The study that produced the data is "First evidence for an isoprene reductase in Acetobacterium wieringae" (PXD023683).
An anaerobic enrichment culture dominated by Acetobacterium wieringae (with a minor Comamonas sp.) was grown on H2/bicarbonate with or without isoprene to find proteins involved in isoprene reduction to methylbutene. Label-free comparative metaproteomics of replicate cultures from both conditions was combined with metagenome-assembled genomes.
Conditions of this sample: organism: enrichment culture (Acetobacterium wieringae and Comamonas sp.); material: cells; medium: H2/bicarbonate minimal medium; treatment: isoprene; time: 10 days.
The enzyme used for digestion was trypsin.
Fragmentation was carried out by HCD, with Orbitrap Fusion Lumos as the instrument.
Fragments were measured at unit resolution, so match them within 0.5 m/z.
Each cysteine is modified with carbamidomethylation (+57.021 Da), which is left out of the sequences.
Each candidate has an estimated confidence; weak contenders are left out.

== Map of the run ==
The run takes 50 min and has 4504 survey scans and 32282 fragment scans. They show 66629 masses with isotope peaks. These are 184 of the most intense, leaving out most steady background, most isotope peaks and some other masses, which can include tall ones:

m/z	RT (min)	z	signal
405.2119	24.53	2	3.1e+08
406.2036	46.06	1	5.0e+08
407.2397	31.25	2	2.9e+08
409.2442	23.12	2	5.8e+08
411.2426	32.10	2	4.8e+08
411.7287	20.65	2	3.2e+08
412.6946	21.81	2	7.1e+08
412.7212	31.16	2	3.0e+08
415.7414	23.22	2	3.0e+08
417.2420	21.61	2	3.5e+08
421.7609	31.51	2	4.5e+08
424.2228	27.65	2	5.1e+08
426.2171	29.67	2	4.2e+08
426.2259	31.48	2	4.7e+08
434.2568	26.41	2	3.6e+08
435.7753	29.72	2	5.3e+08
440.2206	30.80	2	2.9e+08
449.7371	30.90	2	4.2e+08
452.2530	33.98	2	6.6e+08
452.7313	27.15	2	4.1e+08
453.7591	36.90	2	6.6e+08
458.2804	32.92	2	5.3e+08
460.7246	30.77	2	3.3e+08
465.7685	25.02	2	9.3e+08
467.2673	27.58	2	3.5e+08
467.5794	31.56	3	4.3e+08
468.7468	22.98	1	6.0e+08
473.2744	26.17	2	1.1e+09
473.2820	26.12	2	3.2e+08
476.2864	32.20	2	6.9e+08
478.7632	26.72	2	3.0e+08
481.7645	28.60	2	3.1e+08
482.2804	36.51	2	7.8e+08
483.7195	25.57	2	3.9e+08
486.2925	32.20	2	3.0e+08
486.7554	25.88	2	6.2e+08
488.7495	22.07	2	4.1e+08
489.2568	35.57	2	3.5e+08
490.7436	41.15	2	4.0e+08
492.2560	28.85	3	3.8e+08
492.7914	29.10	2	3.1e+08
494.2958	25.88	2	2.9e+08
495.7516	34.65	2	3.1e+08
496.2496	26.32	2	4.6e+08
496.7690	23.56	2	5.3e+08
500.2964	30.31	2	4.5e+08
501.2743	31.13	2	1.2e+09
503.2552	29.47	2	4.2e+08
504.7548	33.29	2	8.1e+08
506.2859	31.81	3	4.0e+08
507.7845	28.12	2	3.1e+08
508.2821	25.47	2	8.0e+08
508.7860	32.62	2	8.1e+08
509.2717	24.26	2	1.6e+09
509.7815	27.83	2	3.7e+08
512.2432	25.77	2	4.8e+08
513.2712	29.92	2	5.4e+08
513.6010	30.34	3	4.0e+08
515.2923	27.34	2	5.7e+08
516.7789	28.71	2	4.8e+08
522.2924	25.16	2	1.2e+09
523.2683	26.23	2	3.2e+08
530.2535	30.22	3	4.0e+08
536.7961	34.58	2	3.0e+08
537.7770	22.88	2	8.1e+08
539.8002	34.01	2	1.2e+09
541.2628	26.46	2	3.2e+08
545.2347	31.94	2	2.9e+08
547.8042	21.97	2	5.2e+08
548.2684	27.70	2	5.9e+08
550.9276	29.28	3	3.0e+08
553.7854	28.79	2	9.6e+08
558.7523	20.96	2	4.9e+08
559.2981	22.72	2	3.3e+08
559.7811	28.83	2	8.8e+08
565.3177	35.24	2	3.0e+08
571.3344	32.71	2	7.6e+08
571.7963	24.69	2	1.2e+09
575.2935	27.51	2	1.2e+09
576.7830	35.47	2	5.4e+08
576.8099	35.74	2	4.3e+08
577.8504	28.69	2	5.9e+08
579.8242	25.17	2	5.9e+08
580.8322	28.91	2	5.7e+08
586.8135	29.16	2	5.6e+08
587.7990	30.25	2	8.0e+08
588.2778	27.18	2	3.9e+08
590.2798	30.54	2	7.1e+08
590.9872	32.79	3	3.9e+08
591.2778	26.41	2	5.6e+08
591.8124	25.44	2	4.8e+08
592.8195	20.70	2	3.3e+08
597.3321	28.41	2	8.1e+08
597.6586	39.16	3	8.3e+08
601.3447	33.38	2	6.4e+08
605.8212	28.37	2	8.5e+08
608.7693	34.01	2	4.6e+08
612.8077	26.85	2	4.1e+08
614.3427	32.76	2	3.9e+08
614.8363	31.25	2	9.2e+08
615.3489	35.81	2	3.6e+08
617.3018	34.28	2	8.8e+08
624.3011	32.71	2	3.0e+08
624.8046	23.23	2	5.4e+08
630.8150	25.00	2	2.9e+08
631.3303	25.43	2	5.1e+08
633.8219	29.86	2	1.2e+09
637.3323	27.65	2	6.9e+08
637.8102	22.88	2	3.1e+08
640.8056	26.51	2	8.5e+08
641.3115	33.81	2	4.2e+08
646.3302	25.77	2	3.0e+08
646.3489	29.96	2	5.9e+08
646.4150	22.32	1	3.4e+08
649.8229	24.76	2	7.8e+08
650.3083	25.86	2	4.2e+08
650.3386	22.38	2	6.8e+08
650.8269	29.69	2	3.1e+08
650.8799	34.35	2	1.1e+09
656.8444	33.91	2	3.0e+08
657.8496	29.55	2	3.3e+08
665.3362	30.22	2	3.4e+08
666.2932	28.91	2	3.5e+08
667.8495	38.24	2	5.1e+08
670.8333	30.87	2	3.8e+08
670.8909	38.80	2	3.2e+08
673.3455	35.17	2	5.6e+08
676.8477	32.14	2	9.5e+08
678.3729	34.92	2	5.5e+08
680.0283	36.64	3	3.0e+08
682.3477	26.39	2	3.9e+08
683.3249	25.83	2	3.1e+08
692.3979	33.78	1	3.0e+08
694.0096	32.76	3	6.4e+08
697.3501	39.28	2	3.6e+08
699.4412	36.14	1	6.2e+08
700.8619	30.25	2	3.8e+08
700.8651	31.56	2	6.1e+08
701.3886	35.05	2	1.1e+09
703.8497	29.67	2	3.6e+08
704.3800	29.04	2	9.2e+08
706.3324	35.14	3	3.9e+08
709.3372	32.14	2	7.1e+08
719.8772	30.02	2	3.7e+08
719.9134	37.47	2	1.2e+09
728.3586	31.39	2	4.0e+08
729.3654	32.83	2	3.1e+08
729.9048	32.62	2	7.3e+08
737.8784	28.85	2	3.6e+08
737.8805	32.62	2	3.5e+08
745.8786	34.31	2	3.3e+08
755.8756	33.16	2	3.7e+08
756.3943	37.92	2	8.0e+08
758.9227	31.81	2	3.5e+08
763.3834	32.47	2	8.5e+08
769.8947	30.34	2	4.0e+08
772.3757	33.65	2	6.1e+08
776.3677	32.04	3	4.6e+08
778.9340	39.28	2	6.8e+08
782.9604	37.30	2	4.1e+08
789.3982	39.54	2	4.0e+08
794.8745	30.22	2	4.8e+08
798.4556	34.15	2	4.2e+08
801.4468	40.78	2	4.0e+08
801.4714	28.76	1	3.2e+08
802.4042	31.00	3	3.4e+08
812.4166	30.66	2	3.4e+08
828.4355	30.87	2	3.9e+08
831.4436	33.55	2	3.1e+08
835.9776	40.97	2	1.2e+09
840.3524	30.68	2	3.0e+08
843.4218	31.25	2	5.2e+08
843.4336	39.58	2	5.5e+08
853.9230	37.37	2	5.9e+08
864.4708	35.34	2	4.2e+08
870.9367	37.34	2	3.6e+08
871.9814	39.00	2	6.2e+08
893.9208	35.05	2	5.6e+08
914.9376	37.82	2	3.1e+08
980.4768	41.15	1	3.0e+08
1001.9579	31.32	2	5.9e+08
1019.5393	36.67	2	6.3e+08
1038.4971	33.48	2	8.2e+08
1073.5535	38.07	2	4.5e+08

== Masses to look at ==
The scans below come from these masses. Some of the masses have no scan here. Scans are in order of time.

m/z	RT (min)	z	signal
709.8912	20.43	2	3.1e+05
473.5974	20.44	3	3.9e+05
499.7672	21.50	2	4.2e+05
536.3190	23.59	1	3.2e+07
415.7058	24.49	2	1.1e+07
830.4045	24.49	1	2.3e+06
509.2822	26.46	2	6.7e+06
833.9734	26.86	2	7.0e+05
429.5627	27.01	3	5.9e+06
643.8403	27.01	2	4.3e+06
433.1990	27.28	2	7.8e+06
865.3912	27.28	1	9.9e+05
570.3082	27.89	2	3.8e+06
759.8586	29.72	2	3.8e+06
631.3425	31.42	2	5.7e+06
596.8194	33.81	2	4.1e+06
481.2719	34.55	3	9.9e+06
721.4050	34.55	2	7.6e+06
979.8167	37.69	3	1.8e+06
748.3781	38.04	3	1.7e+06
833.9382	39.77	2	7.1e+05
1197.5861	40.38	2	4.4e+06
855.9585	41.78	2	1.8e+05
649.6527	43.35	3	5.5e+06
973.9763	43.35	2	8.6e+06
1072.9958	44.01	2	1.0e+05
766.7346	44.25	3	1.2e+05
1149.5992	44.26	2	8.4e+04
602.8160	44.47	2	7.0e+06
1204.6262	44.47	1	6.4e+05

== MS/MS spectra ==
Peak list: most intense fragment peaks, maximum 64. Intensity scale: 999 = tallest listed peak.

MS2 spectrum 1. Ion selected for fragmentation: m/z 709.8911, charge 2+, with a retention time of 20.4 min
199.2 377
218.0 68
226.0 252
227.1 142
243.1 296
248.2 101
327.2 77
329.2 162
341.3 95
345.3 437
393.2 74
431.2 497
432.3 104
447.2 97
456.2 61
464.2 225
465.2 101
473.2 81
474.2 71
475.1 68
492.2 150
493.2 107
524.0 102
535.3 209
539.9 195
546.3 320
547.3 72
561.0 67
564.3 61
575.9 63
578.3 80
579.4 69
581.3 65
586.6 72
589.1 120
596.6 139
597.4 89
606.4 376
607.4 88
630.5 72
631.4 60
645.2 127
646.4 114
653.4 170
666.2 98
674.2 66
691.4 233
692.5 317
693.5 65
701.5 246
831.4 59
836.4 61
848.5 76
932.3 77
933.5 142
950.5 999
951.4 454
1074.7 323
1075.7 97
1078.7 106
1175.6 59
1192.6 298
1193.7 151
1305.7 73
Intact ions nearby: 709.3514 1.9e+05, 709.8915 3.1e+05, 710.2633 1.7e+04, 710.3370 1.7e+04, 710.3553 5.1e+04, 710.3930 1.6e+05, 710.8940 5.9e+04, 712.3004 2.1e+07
Matched peaks:
- y2+ +TK, 248.2
- y3+ +P, 345.3
- y8+, 950.5
- y9+ +K, 1078.7
- y9++, 539.9
- y10+ +N, 1192.6
- y11+ +I, 1305.7
- y11++, 653.4
- b3+ +IIN, 341.3
- b9+, 1074.7
- y3-H2O+, 327.2
- y4-H2O+, 456.2
- y7-NH3+, 836.4
- y8-H2O+, 932.3
- y8-NH3+, 933.5
- y10-NH3+, 1175.6
- a2+, 199.2
- y8+ iso1, 951.4
- b9+ iso1, 1075.7
- y10+ iso1, 1193.7
Peptide matches:
1. IINKPQNHEPTK 99%

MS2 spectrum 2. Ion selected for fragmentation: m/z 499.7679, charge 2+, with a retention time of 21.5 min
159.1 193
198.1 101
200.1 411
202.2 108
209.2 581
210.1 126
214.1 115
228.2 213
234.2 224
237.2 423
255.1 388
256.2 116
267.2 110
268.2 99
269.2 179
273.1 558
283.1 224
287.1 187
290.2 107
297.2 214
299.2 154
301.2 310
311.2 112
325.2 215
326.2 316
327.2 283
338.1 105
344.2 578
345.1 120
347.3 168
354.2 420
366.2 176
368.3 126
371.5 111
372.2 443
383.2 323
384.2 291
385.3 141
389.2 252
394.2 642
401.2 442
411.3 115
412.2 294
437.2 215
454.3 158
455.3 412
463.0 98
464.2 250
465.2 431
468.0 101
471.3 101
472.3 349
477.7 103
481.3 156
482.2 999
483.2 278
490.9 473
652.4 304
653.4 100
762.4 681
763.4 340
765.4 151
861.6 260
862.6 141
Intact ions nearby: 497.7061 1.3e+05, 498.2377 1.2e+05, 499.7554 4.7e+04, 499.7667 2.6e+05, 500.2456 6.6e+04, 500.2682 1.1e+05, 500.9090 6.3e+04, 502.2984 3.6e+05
Matched peaks:
- y2+ +SK, 234.2
- y3+ +L, 347.3
- y5++ +AD, 267.2
- y7+ +TQ, 762.4
- y8+ +V, 861.6
- b2+ +HV, 237.2
- b3+ +T, 338.1
- b6+ +QAD, 652.4
- b7+ +L, 765.4
- a2+, 209.2
- p-H2O++, 490.9
- b6+ iso1, 653.4
- y7+ iso1, 763.4
- y8+ iso1, 862.6
Peptide matches:
1. HVTQADLSK 98%

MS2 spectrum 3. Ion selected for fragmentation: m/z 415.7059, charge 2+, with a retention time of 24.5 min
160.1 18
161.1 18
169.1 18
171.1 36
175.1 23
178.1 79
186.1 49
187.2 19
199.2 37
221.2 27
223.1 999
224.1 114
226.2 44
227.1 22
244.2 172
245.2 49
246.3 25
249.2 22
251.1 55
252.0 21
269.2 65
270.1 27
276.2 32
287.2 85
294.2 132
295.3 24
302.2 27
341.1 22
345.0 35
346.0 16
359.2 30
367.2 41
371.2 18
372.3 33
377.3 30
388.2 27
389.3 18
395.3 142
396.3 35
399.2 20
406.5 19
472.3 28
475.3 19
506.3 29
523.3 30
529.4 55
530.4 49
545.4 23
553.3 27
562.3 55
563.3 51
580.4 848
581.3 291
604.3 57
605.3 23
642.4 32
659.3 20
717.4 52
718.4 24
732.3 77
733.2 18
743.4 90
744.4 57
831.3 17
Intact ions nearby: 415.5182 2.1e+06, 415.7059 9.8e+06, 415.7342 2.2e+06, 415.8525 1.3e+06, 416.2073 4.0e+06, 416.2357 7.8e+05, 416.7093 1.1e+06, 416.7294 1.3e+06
Matched peaks:
- y2+ +FK, 294.2
- y3+ +T, 395.3
- y4+ +Q, 523.3
- y5+ +G, 580.4
- y6+ +Y, 743.4
- b2+ +SY, 251.1
- y2-H2O+, 276.2
- y3-H2O+, 377.3
- y4-NH3+, 506.3
- y5-H2O+, 562.3
- a2+, 223.1
- y3+ iso1, 396.3
- y5+ iso1, 581.3
Peptide matches:
1. SYGQTFK 90%

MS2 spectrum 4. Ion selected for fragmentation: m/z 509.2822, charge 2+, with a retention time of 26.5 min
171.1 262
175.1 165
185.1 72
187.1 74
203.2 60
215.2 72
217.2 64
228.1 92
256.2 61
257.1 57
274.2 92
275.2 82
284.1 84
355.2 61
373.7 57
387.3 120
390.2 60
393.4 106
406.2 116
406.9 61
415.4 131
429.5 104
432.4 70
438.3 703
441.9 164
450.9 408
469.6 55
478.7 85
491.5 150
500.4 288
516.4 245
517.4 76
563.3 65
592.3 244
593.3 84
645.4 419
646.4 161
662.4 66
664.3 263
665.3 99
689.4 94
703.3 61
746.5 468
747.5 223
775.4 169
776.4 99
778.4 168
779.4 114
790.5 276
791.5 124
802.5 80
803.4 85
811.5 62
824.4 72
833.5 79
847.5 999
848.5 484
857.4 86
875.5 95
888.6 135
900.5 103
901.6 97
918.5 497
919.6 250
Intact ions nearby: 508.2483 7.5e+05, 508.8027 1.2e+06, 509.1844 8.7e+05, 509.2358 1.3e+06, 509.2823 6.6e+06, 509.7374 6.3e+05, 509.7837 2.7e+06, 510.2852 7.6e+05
Matched peaks:
- y1+ +R, 175.1
- y2+ +V, 274.2
- y3+ +I, 387.3
- y4+ +E, 516.4
- y5+ +E, 645.4
- y6+ +T, 746.5
- y7+ +T, 847.5
- y8+ +A, 918.5
- b2+ +VA, 171.1
- y2-H2O+, 256.2
- y8-H2O+, 900.5
- y8-H2O++, 450.9
- b4-H2O+, 355.2
- p-H2O++, 500.4
- y4+ iso1, 517.4
- y5+ iso1, 646.4
- y6+ iso1, 747.5
- y7+ iso1, 848.5
- y8+ iso1, 919.6
Peptide matches:
1. VATTEEIVR 99%

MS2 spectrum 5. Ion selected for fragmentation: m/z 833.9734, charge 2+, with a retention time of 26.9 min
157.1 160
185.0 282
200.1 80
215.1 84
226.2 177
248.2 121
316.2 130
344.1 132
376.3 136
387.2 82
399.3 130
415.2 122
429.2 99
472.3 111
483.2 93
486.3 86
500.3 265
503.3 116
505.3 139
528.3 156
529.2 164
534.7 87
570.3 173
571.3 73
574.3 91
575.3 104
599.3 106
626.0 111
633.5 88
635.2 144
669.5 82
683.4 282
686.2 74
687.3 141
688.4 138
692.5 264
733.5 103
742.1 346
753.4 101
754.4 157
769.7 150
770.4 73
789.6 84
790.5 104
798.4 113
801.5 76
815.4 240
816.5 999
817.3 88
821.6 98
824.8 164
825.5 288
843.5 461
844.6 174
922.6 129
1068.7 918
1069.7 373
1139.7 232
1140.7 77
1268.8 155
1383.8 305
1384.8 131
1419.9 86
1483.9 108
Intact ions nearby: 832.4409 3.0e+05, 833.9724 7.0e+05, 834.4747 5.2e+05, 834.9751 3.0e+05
Matched peaks:
- y2+ +TK, 248.2
- y4+ +GA, 376.3
- y5+ +E, 505.3
- y6+ +K, 633.5
- y8+ +PL, 843.5
- y9++ +K, 486.3
- y10+ +P, 1068.7
- y11+ +A, 1139.7
- y11++, 570.3
- y12+ +E, 1268.8
- y13+ +D, 1383.8
- y13++, 692.5
- y14++ +V, 742.1
- y15++ +L, 798.4
- b4+, 399.3
- b5+ +E, 528.3
- b6+ +A, 599.3
- b14+, 1419.9
- a5+, 500.3
- p-H2O++, 824.8
- y8+ iso1, 844.6
- y10+ iso1, 1069.7
- y11+ iso1, 1140.7
- y13+ iso1, 1384.8
Peptide matches:
1. ALVDEAPKPLKEGATK 99%

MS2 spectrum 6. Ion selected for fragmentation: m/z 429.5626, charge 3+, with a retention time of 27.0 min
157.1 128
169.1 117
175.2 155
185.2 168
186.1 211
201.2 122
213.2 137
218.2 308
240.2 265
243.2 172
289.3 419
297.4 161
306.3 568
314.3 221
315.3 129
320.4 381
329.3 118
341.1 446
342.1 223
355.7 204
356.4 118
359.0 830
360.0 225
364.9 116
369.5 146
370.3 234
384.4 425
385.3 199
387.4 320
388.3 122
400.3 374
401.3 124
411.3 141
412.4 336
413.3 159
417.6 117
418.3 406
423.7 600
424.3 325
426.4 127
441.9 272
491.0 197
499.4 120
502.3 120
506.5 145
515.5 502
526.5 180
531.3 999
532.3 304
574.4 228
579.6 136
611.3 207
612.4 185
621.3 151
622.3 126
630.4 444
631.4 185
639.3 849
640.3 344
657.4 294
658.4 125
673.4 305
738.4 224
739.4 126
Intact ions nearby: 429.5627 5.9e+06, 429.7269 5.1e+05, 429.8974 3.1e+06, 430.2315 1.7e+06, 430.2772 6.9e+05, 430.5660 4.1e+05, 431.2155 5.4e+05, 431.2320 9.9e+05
Matched peaks:
- y2+ +AK, 218.2
- y3+ +A, 289.3
- y4+ +E, 418.3
- y5+ +L, 531.3
- y6+ +V, 630.4
- y7++ +H, 384.4
- y8++ +D, 441.9
- y9++ +F, 515.5
- y10++ +K, 579.6
- b5+, 657.4
- b5++, 329.3
- b2-H2O+, 240.2
- b4-H2O+, 502.3
- b6-H2O+, 738.4
- p-H2O+++, 423.7
- y5+ iso1, 532.3
- y6+ iso1, 631.4
- b5+ iso1, 658.4
- b6-H2O+ iso1, 739.4
Peptide matches:
1. EKFDHVLEAAK 99%

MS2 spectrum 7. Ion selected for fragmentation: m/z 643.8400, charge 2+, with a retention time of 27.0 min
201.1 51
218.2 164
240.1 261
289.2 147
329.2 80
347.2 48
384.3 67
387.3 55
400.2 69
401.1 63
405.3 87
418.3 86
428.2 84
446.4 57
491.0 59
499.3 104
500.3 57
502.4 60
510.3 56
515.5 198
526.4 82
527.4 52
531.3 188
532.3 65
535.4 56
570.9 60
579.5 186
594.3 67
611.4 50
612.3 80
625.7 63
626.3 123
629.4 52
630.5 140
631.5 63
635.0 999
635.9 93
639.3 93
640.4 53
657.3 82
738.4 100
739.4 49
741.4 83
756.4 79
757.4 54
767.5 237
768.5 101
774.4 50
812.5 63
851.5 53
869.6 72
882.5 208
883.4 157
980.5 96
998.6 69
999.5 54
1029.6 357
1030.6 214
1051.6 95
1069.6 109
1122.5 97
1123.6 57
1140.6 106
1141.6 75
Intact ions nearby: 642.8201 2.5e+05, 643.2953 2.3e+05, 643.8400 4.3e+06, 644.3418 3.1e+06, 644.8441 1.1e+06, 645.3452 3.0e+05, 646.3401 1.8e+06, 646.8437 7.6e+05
Same neutral mass as scan 6, at another charge and at about the same time. Shared peaks include that scan's y2+, y3+, y4+, y5+, y6+, y7++, y9++ and y10++.
Matched peaks:
- y2+ +AK, 218.2
- y3+ +A, 289.2
- y4+ +E, 418.3
- y5+ +L, 531.3
- y6+ +V, 630.5
- y7+ +H, 767.5
- y7++, 384.3
- y8+ +D, 882.5
- y9+ +F, 1029.6
- y9++, 515.5
- y10++ +K, 579.5
- b3+ +EKF, 405.3
- b5+ +DH, 657.3
- b5++, 329.2
- b6+ +V, 756.4
- b7+ +L, 869.6
- b8+ +E, 998.6
- b9+ +A, 1069.6
- b10+ +A, 1140.6
- y2-NH3+, 201.1
- b2-H2O+, 240.1
- b3-H2O+, 387.3
- b4-H2O+, 502.4
- b5-H2O+, 639.3
- b6-H2O+, 738.4
- b7-H2O+, 851.5
- b8-H2O+, 980.5
- b9-H2O+, 1051.6
- b10-H2O+, 1122.5
- a5+, 629.4
- p-H2O++, 635.0
- y5+ iso1, 532.3
- y6+ iso1, 631.5
- y7+ iso1, 768.5
- b8+ iso1, 999.5
- y9+ iso1, 1030.6
- b10+ iso1, 1141.6
Peptide matches:
1. EKFDHVLEAAK 99%

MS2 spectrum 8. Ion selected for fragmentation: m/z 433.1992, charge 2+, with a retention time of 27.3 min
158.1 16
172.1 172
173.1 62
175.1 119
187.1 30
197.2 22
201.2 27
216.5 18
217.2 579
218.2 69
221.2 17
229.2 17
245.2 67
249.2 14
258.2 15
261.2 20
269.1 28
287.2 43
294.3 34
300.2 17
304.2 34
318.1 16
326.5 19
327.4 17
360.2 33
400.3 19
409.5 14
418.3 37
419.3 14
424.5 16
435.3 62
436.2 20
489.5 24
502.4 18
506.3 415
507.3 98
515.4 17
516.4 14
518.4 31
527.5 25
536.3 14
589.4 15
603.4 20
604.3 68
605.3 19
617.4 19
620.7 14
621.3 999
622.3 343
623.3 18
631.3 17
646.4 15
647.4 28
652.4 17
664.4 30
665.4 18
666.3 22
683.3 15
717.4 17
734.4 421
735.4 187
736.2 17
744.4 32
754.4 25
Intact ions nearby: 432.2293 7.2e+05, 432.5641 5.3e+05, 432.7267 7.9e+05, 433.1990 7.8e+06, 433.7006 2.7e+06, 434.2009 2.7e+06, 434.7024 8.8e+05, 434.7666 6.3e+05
Matched peaks:
- y1+ +R, 175.1
- y2+ +E, 304.2
- y3+ +M, 435.3
- y4+ +A, 506.3
- y5+ +D, 621.3
- y6+ +L, 734.4
- b2+ +ML, 245.2
- b3+ +D, 360.2
- y2-NH3+, 287.2
- y3-NH3+, 418.3
- y5-H2O+, 603.4
- y5-NH3+, 604.3
- a2+, 217.2
- y3-NH3+ iso1, 419.3
- y3+ iso1, 436.2
- y4+ iso1, 507.3
- y5-NH3+ iso1, 605.3
- y5+ iso1, 622.3
- y6+ iso1, 735.4
Peptide matches:
1. MLDAMER 99%

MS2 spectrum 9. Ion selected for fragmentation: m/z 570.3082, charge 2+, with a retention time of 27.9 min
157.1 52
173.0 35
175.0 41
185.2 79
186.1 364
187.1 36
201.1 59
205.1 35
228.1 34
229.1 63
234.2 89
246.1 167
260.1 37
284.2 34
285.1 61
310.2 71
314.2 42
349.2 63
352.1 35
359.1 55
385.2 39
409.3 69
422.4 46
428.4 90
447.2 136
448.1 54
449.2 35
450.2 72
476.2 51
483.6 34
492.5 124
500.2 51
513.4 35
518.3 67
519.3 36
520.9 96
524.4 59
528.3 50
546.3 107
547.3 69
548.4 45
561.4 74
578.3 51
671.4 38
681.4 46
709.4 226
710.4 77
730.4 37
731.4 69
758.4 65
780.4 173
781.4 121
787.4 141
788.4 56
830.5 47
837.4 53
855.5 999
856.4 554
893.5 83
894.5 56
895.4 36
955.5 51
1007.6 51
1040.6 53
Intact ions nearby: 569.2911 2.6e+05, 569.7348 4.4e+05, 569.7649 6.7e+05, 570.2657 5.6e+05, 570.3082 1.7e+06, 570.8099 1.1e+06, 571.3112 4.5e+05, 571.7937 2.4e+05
Matched peaks:
- y2+ +YK, 310.2
- y3+ +V, 409.3
- y4+ +D, 524.4
- y5+ +F, 671.4
- y6+ +S, 758.4
- y7+ +P, 855.5
- y7++, 428.4
- y8++ +K, 492.5
- y9+ +G, 1040.6
- y9++, 520.9
- b2+ +VG, 157.1
- b7+, 731.4
- b8+ +V, 830.5
- y7-H2O+, 837.4
- y7+ iso1, 856.4
Peptide matches:
1. VGKPSFDVYK 99%

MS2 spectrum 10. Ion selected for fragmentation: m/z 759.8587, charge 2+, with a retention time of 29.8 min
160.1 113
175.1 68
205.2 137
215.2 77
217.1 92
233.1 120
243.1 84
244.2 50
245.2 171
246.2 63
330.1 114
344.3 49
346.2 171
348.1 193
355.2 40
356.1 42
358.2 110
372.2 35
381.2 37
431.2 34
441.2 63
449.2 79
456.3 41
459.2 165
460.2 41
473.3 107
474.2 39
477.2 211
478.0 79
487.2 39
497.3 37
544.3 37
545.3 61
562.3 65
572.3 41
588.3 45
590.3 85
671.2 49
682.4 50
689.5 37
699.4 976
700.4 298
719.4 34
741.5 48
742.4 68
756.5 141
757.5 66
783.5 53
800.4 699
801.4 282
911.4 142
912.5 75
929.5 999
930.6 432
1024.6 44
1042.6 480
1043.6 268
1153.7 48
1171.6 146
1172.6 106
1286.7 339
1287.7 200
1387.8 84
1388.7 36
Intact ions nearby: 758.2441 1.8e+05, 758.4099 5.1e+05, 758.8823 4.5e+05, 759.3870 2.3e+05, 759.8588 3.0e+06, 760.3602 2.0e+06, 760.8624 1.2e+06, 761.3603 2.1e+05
Matched peaks:
- y1+ +R, 175.1
- y2+ +A, 246.2
- y4+ +QV, 473.3
- y6+ +PE, 699.4
- y7+ +T, 800.4
- y8+ +E, 929.5
- y9+ +L, 1042.6
- y10+ +E, 1171.6
- y11+ +D, 1286.7
- y12+ +T, 1387.8
- b2+ +MT, 233.1
- b3+ +D, 348.1
- b4+ +E, 477.2
- b5+ +L, 590.3
- b6+ +E, 719.4
- y6-NH3+, 682.4
- y7-NH3+, 783.5
- y8-H2O+, 911.4
- y9-H2O+, 1024.6
- y10-H2O+, 1153.7
- b2-H2O+, 215.2
- b3-H2O+, 330.1
- b4-H2O+, 459.2
- b5-H2O+, 572.3
- a2+, 205.2
- a4+, 449.2
- a5+, 562.3
- y4+ iso1, 474.2
- b4+ iso1, 478.0
- y6+ iso1, 700.4
- y7+ iso1, 801.4
- y8+ iso1, 930.6
- y9+ iso1, 1043.6
- y10+ iso1, 1172.6
- y11+ iso1, 1287.7
- y12+ iso1, 1388.7
Peptide matches:
1. MTDELETPEQVAR 99%

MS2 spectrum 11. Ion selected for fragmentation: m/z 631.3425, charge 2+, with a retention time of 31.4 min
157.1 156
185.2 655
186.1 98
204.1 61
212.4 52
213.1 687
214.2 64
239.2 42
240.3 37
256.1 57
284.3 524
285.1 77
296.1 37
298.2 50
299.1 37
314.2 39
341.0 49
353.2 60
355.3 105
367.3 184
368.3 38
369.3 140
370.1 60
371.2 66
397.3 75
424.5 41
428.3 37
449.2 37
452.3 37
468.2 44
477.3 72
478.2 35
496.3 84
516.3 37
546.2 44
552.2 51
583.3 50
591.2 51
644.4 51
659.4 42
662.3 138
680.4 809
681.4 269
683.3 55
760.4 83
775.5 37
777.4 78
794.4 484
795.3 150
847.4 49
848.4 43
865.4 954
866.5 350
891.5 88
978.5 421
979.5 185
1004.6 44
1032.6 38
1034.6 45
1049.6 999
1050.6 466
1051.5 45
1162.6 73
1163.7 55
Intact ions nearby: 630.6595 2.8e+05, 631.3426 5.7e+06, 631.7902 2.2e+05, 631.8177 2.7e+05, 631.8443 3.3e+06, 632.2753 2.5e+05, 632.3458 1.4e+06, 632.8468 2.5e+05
Matched peaks:
- y2+ +GK, 204.1
- y3+ +Y, 367.3
- y4+ +E, 496.3
- y5+ +S, 583.3
- y6+ +P, 680.4
- y7+ +N, 794.4
- y8+ +A, 865.4
- y9+ +I, 978.5
- y10+ +A, 1049.6
- y11+ +L, 1162.6
- b2+ +VL, 213.1
- b3+ +A, 284.3
- b4+ +I, 397.3
- b5+ +A, 468.2
- y6-H2O+, 662.3
- y7-NH3+, 777.4
- y8-H2O+, 847.4
- a2+, 185.2
- a4+, 369.3
- y3+ iso1, 368.3
- y6+ iso1, 681.4
- y7+ iso1, 795.3
- y8+ iso1, 866.5
- y9+ iso1, 979.5
- y10+ iso1, 1050.6
- y11+ iso1, 1163.7
Peptide matches:
1. VLAIANPSEYGK 99%

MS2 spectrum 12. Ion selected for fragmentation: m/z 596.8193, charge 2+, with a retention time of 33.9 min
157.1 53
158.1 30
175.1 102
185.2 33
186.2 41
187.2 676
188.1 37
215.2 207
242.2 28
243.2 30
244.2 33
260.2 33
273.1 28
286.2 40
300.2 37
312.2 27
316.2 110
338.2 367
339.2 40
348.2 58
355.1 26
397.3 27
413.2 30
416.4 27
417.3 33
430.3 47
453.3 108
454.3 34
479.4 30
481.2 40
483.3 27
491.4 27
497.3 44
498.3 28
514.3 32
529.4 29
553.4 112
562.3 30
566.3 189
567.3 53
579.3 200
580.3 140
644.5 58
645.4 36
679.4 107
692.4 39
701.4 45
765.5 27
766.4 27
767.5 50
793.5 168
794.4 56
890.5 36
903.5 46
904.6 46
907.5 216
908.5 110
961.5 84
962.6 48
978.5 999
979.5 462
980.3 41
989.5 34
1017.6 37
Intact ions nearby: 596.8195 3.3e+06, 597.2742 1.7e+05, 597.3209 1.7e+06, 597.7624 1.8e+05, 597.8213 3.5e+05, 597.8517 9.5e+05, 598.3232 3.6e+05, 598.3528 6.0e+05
Matched peaks:
- y1+ +R, 175.1
- y2+ +Y, 338.2
- y3+ +D, 453.3
- y4+ +L, 566.3
- y5+ +I, 679.4
- y6+ +N, 793.5
- y6++, 397.3
- y7+ +N, 907.5
- y8+ +A, 978.5
- b2+ +TI, 215.2
- b3+ +A, 286.2
- b5+ +NN, 514.3
- y7-NH3+, 890.5
- y8-NH3+, 961.5
- b5-NH3+, 497.3
- a2+, 187.2
- y4+ iso1, 567.3
- y6+ iso1, 794.4
- y7+ iso1, 908.5
- y8-NH3+ iso1, 962.6
- y8+ iso1, 979.5
Peptide matches:
1. TIANNILDYR 99%

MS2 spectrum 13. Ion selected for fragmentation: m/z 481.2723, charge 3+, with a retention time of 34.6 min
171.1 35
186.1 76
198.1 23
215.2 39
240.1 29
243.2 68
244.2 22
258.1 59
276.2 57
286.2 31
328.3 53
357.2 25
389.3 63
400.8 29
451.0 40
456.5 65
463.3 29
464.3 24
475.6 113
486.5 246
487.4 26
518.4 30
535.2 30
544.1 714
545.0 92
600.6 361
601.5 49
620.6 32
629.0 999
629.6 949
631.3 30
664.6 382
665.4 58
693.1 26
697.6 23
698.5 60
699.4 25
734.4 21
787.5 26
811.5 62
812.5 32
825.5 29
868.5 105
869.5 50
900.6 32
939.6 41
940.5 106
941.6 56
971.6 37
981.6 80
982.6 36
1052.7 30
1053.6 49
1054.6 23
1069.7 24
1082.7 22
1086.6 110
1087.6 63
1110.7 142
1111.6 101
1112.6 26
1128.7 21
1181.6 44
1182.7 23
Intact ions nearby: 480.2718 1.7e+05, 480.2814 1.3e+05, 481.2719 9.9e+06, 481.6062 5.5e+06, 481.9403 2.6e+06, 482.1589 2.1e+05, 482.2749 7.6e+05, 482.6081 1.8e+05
Matched peaks:
- y2+ +EK, 276.2
- y3+ +L, 389.3
- y6+ +RLE, 787.5
- y7+ +L, 900.6
- y7++, 451.0
- y8+ +A, 971.6
- y8++, 486.5
- y9+ +D, 1086.6
- y9++, 544.1
- y10++ +I, 600.6
- y11++ +G, 629.0
- y12++ +A, 664.6
- y13++ +G, 693.1
- b3+ +GGA, 186.1
- b4+ +G, 243.2
- b9+, 811.5
- b11+ +LE, 1053.6
- y2-H2O+, 258.1
- y9-NH3+, 1069.7
- p-H2O+++, 475.6
- b9+ iso1, 812.5
- b11+ iso1, 1054.6
- y9+ iso1, 1087.6
Peptide matches:
1. GGAGIDALRLELEK 99%

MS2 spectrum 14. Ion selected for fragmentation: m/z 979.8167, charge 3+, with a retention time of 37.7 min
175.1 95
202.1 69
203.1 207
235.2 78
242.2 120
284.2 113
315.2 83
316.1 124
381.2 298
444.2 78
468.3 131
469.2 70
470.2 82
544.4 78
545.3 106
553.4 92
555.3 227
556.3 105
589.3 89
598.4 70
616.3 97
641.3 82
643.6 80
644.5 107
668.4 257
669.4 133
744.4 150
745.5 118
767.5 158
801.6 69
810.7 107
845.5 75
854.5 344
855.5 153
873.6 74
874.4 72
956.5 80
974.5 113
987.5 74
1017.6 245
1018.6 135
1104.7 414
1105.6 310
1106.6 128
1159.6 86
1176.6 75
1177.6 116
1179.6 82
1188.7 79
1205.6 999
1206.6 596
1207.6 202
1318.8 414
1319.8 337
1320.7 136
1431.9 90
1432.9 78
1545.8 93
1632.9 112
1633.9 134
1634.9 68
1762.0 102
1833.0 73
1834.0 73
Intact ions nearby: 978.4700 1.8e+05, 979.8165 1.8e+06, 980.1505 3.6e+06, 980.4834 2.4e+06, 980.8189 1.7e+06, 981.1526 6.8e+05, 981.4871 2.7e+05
Matched peaks:
- y2+ +HK, 284.2
- y3+ +P, 381.2
- y4+ +S, 468.3
- y5+ +S, 555.3
- y6+ +I, 668.4
- y7+ +V, 767.5
- y8+ +S, 854.5
- y9+ +Y, 1017.6
- y10+ +S, 1104.7
- y11+ +T, 1205.6
- y12+ +I, 1318.8
- y13+ +L, 1431.9
- y14+ +N, 1545.8
- y15+ +S, 1632.9
- y16+ +E, 1762.0
- y17+ +A, 1833.0
- b2+ +MA, 203.1
- b3+ +I, 316.1
- b4+ +Q, 444.2
- b5+ +T, 545.3
- b6+ +A, 616.3
- b7+ +Q, 744.4
- b8+ +T, 845.5
- b9+ +E, 974.5
- b11+ +MA, 1176.6
- b15++, 810.7
- b6-H2O+, 598.4
- b9-H2O+, 956.5
- b11-NH3+, 1159.6
- b15-H2O++, 801.6
- a2+, 175.1
- y5+ iso1, 556.3
- y6+ iso1, 669.4
- y8+ iso1, 855.5
- y9+ iso1, 1018.6
- y11+ iso1, 1206.6
- y12+ iso1, 1319.8
- y13+ iso1, 1432.9
- y15+ iso1, 1633.9
Peptide matches:
1. MAIQTAQTEMAESNLITSYSVISSPHK 99%

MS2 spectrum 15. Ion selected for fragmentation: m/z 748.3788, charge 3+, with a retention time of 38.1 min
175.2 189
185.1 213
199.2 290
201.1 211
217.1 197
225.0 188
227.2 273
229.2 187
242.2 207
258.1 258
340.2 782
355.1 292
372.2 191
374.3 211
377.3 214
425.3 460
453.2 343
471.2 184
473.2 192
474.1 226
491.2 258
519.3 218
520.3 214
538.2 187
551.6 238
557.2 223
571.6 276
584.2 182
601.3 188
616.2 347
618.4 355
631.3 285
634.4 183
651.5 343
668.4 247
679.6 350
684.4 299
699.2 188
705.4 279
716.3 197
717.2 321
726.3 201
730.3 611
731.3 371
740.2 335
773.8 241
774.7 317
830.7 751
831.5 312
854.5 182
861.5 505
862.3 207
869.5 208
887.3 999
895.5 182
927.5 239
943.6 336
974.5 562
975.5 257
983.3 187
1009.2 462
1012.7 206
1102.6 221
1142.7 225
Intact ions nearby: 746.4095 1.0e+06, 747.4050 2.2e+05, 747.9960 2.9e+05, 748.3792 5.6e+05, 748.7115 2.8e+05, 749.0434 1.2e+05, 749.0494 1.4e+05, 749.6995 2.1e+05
Matched peaks:
- y1+ +R, 175.2
- y6+, 631.3
- y8+ +DD, 861.5
- y9+ +I, 974.5
- y10+ +K, 1102.6
- y11++ +E, 616.2
- y13++ +EA, 716.3
- y14++ +D, 773.8
- y15++ +I, 830.7
- y16++ +L, 887.3
- y17++ +L, 943.6
- y18++ +M, 1009.2
- b2+ +EP, 227.2
- b4+ +ML, 471.2
- b5+ +L, 584.2
- b9+, 1012.7
- b10++ +E, 571.6
- b3-H2O+, 340.2
- b4-H2O+, 453.2
- a2+, 199.2
- y8+ iso1, 862.3
- y9+ iso1, 975.5
Peptide matches:
1. EPMLLIDEAEKIDDNTAIGR 99%

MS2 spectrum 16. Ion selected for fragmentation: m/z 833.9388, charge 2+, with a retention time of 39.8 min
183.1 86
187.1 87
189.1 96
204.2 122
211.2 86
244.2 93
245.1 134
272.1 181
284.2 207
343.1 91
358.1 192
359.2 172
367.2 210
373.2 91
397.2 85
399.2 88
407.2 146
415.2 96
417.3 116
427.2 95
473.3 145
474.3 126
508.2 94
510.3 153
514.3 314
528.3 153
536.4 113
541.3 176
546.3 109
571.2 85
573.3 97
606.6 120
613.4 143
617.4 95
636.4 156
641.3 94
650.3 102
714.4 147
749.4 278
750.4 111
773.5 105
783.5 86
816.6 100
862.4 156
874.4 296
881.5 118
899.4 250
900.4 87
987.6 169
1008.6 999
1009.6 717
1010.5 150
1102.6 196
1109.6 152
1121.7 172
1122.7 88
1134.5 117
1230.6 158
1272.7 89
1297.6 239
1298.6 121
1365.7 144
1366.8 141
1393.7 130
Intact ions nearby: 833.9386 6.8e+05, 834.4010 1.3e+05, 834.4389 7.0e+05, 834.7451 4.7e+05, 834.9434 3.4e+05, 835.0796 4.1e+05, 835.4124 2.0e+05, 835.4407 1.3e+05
Matched peaks:
- y4+, 473.3
- y5+ +Y, 636.4
- y6+ +F, 783.5
- y8+ +PQ, 1008.6
- y9+ +L, 1121.7
- y11+ +DE, 1365.7
- b2+ +TS, 189.1
- b4+ +ID, 417.3
- b5+ +E, 546.3
- b3-H2O+, 284.2
- b4-H2O+, 399.2
- b5-H2O+, 528.3
- b6-H2O+, 641.3
- y8+ iso1, 1009.6
- y9+ iso1, 1122.7
- y11+ iso1, 1366.8
Peptide matches:
1. TSIDELPQFYNVLK 99%

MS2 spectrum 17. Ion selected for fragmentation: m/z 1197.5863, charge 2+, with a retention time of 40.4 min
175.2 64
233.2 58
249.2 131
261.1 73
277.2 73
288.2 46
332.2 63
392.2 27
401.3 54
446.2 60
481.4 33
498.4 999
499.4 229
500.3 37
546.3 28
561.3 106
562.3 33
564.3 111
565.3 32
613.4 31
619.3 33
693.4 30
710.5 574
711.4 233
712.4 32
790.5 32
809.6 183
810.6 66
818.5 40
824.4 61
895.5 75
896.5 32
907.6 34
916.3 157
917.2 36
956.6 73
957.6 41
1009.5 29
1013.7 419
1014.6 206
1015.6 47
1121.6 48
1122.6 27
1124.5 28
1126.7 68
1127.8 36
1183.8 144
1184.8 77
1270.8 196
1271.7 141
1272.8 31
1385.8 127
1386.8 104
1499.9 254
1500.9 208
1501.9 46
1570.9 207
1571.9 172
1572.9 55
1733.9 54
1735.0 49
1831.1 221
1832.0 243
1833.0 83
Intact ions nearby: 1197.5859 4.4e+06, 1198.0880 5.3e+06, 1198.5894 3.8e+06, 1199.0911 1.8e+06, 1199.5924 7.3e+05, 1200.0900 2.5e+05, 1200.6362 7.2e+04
Matched peaks:
- y1+ +R, 175.2
- y2+ +I, 288.2
- y3+ +I, 401.3
- y4+ +P, 498.4
- y5+ +D, 613.4
- y6+ +P, 710.5
- y7+ +V, 809.6
- y8+ +F, 956.6
- y9+ +G, 1013.7
- y10+ +I, 1126.7
- y11+ +G, 1183.8
- y12+ +S, 1270.8
- y13+ +D, 1385.8
- y14+ +N, 1499.9
- y15+ +A, 1570.9
- y16+ +Y, 1733.9
- y17+ +P, 1831.1
- y17++, 916.3
- b2+ +YL, 277.2
- b3+ +D, 392.2
- b5+ +GD, 564.3
- b7+ +PY, 824.4
- b8+ +A, 895.5
- b9+ +N, 1009.5
- b10+ +D, 1124.5
- y4-NH3+, 481.4
- b5-H2O+, 546.3
- a2+, 249.2
- y4+ iso1, 499.4
- b5+ iso1, 565.3
- y6+ iso1, 711.4
- y7+ iso1, 810.6
- b8+ iso1, 896.5
- y8+ iso1, 957.6
- y9+ iso1, 1014.6
- y10+ iso1, 1127.8
- y11+ iso1, 1184.8
- y12+ iso1, 1271.7
- y13+ iso1, 1386.8
- y14+ iso1, 1500.9
- y15+ iso1, 1571.9
- y16+ iso1, 1735.0
- y17+ iso1, 1832.0
Peptide matches:
1. YLDGDPYANDSGIGFVPDPIIR 99%

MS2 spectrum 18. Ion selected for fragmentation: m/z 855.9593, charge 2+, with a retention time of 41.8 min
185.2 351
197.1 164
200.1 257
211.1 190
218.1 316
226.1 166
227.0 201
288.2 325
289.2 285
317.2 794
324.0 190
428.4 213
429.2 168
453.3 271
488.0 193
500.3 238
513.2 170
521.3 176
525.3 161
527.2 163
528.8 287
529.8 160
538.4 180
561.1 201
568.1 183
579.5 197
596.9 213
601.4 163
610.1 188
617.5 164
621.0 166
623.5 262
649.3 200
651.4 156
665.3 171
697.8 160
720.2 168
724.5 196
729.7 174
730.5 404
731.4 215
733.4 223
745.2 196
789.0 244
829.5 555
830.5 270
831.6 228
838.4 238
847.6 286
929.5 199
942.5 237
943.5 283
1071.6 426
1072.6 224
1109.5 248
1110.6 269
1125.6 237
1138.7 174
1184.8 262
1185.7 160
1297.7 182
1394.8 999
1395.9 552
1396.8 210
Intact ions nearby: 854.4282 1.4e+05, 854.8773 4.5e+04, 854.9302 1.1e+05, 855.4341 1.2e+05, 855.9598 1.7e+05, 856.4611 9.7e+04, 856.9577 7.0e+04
Matched peaks:
- y2+ +LR, 288.2
- y4+ +PD, 500.3
- y6+ +TE, 730.5
- y7+ +V, 829.5
- y8+ +I, 942.5
- y9+ +E, 1071.6
- y10+ +I, 1184.8
- y11+ +L, 1297.7
- y11++, 649.3
- y12+ +P, 1394.8
- b2+ +CG, 218.1
- b3+ +V, 317.2
- b5+ +PL, 527.2
- b2-H2O+, 200.1
- y6+ iso1, 731.4
- y7+ iso1, 830.5
- y9+ iso1, 1072.6
- y10+ iso1, 1185.7
- y12+ iso1, 1395.9
Peptide matches:
1. CGVPLIEIVTEPDLR 99%

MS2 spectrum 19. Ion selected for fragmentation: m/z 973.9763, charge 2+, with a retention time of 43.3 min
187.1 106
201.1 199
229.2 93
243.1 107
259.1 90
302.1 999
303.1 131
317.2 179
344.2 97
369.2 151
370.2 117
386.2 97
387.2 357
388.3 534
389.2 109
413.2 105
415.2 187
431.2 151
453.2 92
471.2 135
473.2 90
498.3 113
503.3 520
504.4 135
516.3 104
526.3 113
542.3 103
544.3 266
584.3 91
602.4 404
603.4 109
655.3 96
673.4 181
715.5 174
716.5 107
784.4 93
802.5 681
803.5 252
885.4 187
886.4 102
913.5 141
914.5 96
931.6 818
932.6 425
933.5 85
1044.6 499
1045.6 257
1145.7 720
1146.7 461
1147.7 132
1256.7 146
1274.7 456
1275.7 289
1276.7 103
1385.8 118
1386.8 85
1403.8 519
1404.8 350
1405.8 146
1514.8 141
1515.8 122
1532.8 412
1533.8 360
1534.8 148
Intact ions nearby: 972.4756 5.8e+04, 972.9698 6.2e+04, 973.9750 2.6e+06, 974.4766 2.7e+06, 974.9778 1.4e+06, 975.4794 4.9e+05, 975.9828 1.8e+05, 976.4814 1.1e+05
Matched peaks:
- y3+ +GLK, 317.2
- y4+ +A, 388.3
- y5+ +D, 503.3
- y6+ +V, 602.4
- y7+ +L, 715.5
- y8+ +S, 802.5
- y9+ +E, 931.6
- y10+ +I, 1044.6
- y11+ +T, 1145.7
- y12+ +E, 1274.7
- y13+ +E, 1403.8
- y14+ +E, 1532.8
- b2+ +AD, 187.1
- b3+ +D, 302.1
- b4+ +I, 415.2
- b5+ +E, 544.3
- b6+ +E, 673.4
- y2-NH3+, 243.1
- y6-H2O+, 584.3
- y9-H2O+, 913.5
- y12-H2O+, 1256.7
- y14-H2O+, 1514.8
- b5-H2O+, 526.3
- b6-H2O+, 655.3
- b8-H2O+, 885.4
- a4+, 387.2
- a5+, 516.3
- b7-H2O+ or y8-H2O+, 784.4
- y4+ iso1, 389.2
- y5+ iso1, 504.4
- y6+ iso1, 603.4
- y8+ iso1, 803.5
- b8-H2O+ iso1, 886.4
- y9+ iso1, 932.6
- y10+ iso1, 1045.6
- y11+ iso1, 1146.7
- y12+ iso1, 1275.7
- y13+ iso1, 1404.8
- y14+ iso1, 1533.8
Peptide matches:
1. ADDIEEETIESLVDAGLK 99%

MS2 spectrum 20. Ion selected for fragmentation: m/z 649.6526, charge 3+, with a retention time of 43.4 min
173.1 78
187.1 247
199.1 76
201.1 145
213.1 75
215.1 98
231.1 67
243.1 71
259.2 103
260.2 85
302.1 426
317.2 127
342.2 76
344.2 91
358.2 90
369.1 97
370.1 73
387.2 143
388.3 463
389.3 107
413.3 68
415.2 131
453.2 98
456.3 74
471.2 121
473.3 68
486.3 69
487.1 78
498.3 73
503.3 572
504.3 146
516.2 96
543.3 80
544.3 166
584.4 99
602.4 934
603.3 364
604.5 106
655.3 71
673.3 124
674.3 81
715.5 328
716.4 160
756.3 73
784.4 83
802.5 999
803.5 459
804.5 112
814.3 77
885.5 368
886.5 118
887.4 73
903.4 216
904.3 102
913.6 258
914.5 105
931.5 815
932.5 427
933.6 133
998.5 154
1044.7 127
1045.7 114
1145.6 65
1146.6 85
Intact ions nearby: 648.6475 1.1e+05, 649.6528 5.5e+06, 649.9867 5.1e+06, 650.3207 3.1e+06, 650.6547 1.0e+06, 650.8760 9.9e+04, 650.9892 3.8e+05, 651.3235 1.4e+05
Same neutral mass as scan 19, at another charge and at about the same time. The peaks in common include scan 19's y3+, y4+, y5+, y6+, y7+, y8+, y9+ and y10+.
Matched peaks:
- y2+ +LK, 260.2
- y3+ +G, 317.2
- y4+ +A, 388.3
- y5+ +D, 503.3
- y6+ +V, 602.4
- y7+ +L, 715.5
- y7++, 358.2
- y8+ +S, 802.5
- y9+ +E, 931.5
- y10+ +I, 1044.7
- b2+ +AD, 187.1
- b3+ +D, 302.1
- b4+ +I, 415.2
- b5+ +E, 544.3
- b6+ +E, 673.3
- b8+ +ET, 903.4
- y5-NH3+, 486.3
- y6-H2O+, 584.4
- y9-H2O+, 913.6
- b6-H2O+, 655.3
- b7-H2O+, 784.4
- b8-H2O+, 885.5
- b9-H2O+, 998.5
- a4+, 387.2
- a5+, 516.2
- y4+ iso1, 389.3
- y5+ iso1, 504.3
- y6+ iso1, 603.3
- y7+ iso1, 716.4
- y8+ iso1, 803.5
- b8-H2O+ iso1, 886.5
- b8+ iso1, 904.3
- y9-H2O+ iso1, 914.5
- y9+ iso1, 932.5
Peptide matches:
1. ADDIEEETIESLVDAGLK 99%

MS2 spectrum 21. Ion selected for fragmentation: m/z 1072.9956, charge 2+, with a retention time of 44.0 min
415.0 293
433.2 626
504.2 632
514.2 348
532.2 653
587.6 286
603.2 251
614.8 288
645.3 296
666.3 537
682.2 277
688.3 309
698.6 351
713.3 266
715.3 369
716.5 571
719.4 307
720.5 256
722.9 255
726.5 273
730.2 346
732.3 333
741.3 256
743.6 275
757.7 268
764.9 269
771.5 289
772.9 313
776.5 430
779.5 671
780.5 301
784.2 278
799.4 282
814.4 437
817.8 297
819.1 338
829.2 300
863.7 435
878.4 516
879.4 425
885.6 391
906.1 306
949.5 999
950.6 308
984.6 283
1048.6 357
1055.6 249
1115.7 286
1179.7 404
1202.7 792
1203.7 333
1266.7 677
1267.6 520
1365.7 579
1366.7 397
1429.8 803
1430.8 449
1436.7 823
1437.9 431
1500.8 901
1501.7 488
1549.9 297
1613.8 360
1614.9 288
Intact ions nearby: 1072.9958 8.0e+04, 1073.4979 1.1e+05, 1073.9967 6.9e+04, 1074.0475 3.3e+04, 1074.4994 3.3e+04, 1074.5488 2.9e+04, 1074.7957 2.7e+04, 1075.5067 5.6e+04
Matched peaks:
- y5+, 666.3
- y6+ +L, 779.5
- y7+ +V, 878.4
- y8+ +A, 949.5
- y9+ +V, 1048.6
- y10+ +M, 1179.7
- y11+ +S, 1266.7
- y12+ +Y, 1429.8
- y13+ +A, 1500.8
- y14+ +I, 1613.8
- b4+, 433.2
- b5+ +V, 532.2
- b6+ +I, 645.3
- b7+ +A, 716.5
- b4-H2O+, 415.0
- b5-H2O+, 514.2
- a5+, 504.2
- a7+, 688.3
- y6+ iso1, 780.5
- y8+ iso1, 950.6
- y12+ iso1, 1430.8
- y13+ iso1, 1501.7
- y14+ iso1, 1614.9
Peptide matches:
1. SDDDVIAYSMVAVLTEM(+15.99)NR 99%

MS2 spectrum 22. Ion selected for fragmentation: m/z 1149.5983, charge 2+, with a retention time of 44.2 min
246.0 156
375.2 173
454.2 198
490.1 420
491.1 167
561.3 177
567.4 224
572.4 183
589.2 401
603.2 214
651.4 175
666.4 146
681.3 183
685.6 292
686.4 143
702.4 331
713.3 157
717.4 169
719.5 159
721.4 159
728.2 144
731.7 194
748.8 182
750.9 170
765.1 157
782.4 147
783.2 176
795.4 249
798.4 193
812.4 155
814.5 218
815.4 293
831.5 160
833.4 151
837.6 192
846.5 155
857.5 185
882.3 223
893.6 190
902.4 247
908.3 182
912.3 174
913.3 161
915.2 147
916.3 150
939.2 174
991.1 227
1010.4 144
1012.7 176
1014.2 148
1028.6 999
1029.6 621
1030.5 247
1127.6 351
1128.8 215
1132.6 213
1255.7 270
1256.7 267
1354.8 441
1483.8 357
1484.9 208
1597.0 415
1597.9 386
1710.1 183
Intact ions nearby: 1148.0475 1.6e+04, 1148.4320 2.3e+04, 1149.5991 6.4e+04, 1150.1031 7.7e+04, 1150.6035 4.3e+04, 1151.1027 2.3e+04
Matched peaks:
- y9+, 1028.6
- y10+ +V, 1127.6
- y11+ +Q, 1255.7
- y12+ +V, 1354.8
- y13+ +E, 1483.8
- y14+ +L, 1597.0
- y15+ +I, 1710.1
- b2+ +NM, 246.0
- b3+ +E, 375.2
- b4+ +D, 490.1
- b5+ +V, 589.2
- b6+ +I, 702.4
- b7+ +L, 815.4
- y6-H2O+, 686.4
- y7-H2O+, 814.5
- b7-NH3+, 798.4
- a5+, 561.3
- b4+ iso1, 491.1
- y9+ iso1, 1029.6
- y10+ iso1, 1128.8
- y11+ iso1, 1256.7
- y13+ iso1, 1484.9
- y14+ iso1, 1597.9
Peptide matches:
1. NMEDVILEVQVPVQEIVESK 99%

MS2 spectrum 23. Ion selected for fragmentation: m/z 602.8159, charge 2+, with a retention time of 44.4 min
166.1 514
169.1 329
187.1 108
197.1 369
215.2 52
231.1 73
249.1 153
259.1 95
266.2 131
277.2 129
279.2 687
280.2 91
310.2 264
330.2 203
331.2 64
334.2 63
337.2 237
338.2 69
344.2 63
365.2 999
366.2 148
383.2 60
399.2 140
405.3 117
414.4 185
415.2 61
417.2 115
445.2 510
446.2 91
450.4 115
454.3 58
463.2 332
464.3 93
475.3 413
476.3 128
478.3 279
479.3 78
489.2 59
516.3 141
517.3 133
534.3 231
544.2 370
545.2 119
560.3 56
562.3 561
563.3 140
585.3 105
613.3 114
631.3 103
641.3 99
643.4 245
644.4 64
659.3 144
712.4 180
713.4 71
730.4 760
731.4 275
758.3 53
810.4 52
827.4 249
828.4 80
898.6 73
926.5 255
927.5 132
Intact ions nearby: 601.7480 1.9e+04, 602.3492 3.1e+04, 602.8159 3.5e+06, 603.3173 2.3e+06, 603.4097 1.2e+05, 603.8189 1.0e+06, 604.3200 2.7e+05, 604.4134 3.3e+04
Matched peaks:
- y1+ +F, 166.1
- y2+ +L, 279.2
- y4+ +PV, 475.3
- y6+ +PA, 643.4
- b2+ +EF, 277.2
- b4+ +AD, 463.2
- b5+ +V, 562.3
- b6+ +P, 659.3
- b7+ +A, 730.4
- b8+ +P, 827.4
- b9+ +V, 926.5
- b2-H2O+, 259.1
- b3-H2O+, 330.2
- b4-H2O+, 445.2
- b5-H2O+, 544.2
- b6-H2O+, 641.3
- b7-H2O+, 712.4
- b8-NH3+, 810.4
- a2+, 249.1
- a5+, 534.3
- a9+, 898.6
- b4-H2O+ iso1, 446.2
- b4+ iso1, 464.3
- y4+ iso1, 476.3
- b5-H2O+ iso1, 545.2
- b5+ iso1, 563.3
- y6+ iso1, 644.4
- b7+ iso1, 731.4
- b8+ iso1, 828.4
- b9+ iso1, 927.5
Peptide matches:
1. EFADVPAPVLF 99%

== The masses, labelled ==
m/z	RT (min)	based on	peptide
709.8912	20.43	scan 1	IINKPQNHEPTK
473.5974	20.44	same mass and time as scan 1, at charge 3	IINKPQNHEPTK
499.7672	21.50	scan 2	HVTQADLSK
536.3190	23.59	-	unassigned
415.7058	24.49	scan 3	SYGQTFK
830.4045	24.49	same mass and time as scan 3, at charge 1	SYGQTFK
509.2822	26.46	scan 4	VATTEEIVR
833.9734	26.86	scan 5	ALVDEAPKPLKEGATK
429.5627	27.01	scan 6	EKFDHVLEAAK
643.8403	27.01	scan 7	EKFDHVLEAAK
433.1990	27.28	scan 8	MLDAMER
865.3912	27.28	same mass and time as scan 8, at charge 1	MLDAMER
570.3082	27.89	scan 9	VGKPSFDVYK
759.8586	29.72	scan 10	MTDELETPEQVAR
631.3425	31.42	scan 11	VLAIANPSEYGK
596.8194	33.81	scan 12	TIANNILDYR
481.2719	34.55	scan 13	GGAGIDALRLELEK
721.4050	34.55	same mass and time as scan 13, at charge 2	GGAGIDALRLELEK
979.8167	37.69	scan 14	MAIQTAQTEMAESNLITSYSVISSPHK
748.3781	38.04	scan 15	EPMLLIDEAEKIDDNTAIGR
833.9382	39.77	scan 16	TSIDELPQFYNVLK
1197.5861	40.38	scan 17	YLDGDPYANDSGIGFVPDPIIR
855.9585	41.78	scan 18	CGVPLIEIVTEPDLR
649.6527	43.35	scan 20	ADDIEEETIESLVDAGLK
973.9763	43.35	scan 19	ADDIEEETIESLVDAGLK
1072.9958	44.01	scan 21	SDDDVIAYSMVAVLTEM(+15.99)NR
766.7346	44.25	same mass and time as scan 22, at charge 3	NMEDVILEVQVPVQEIVESK
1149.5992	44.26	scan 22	NMEDVILEVQVPVQEIVESK
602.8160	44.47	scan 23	EFADVPAPVLF
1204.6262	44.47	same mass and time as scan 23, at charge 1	EFADVPAPVLF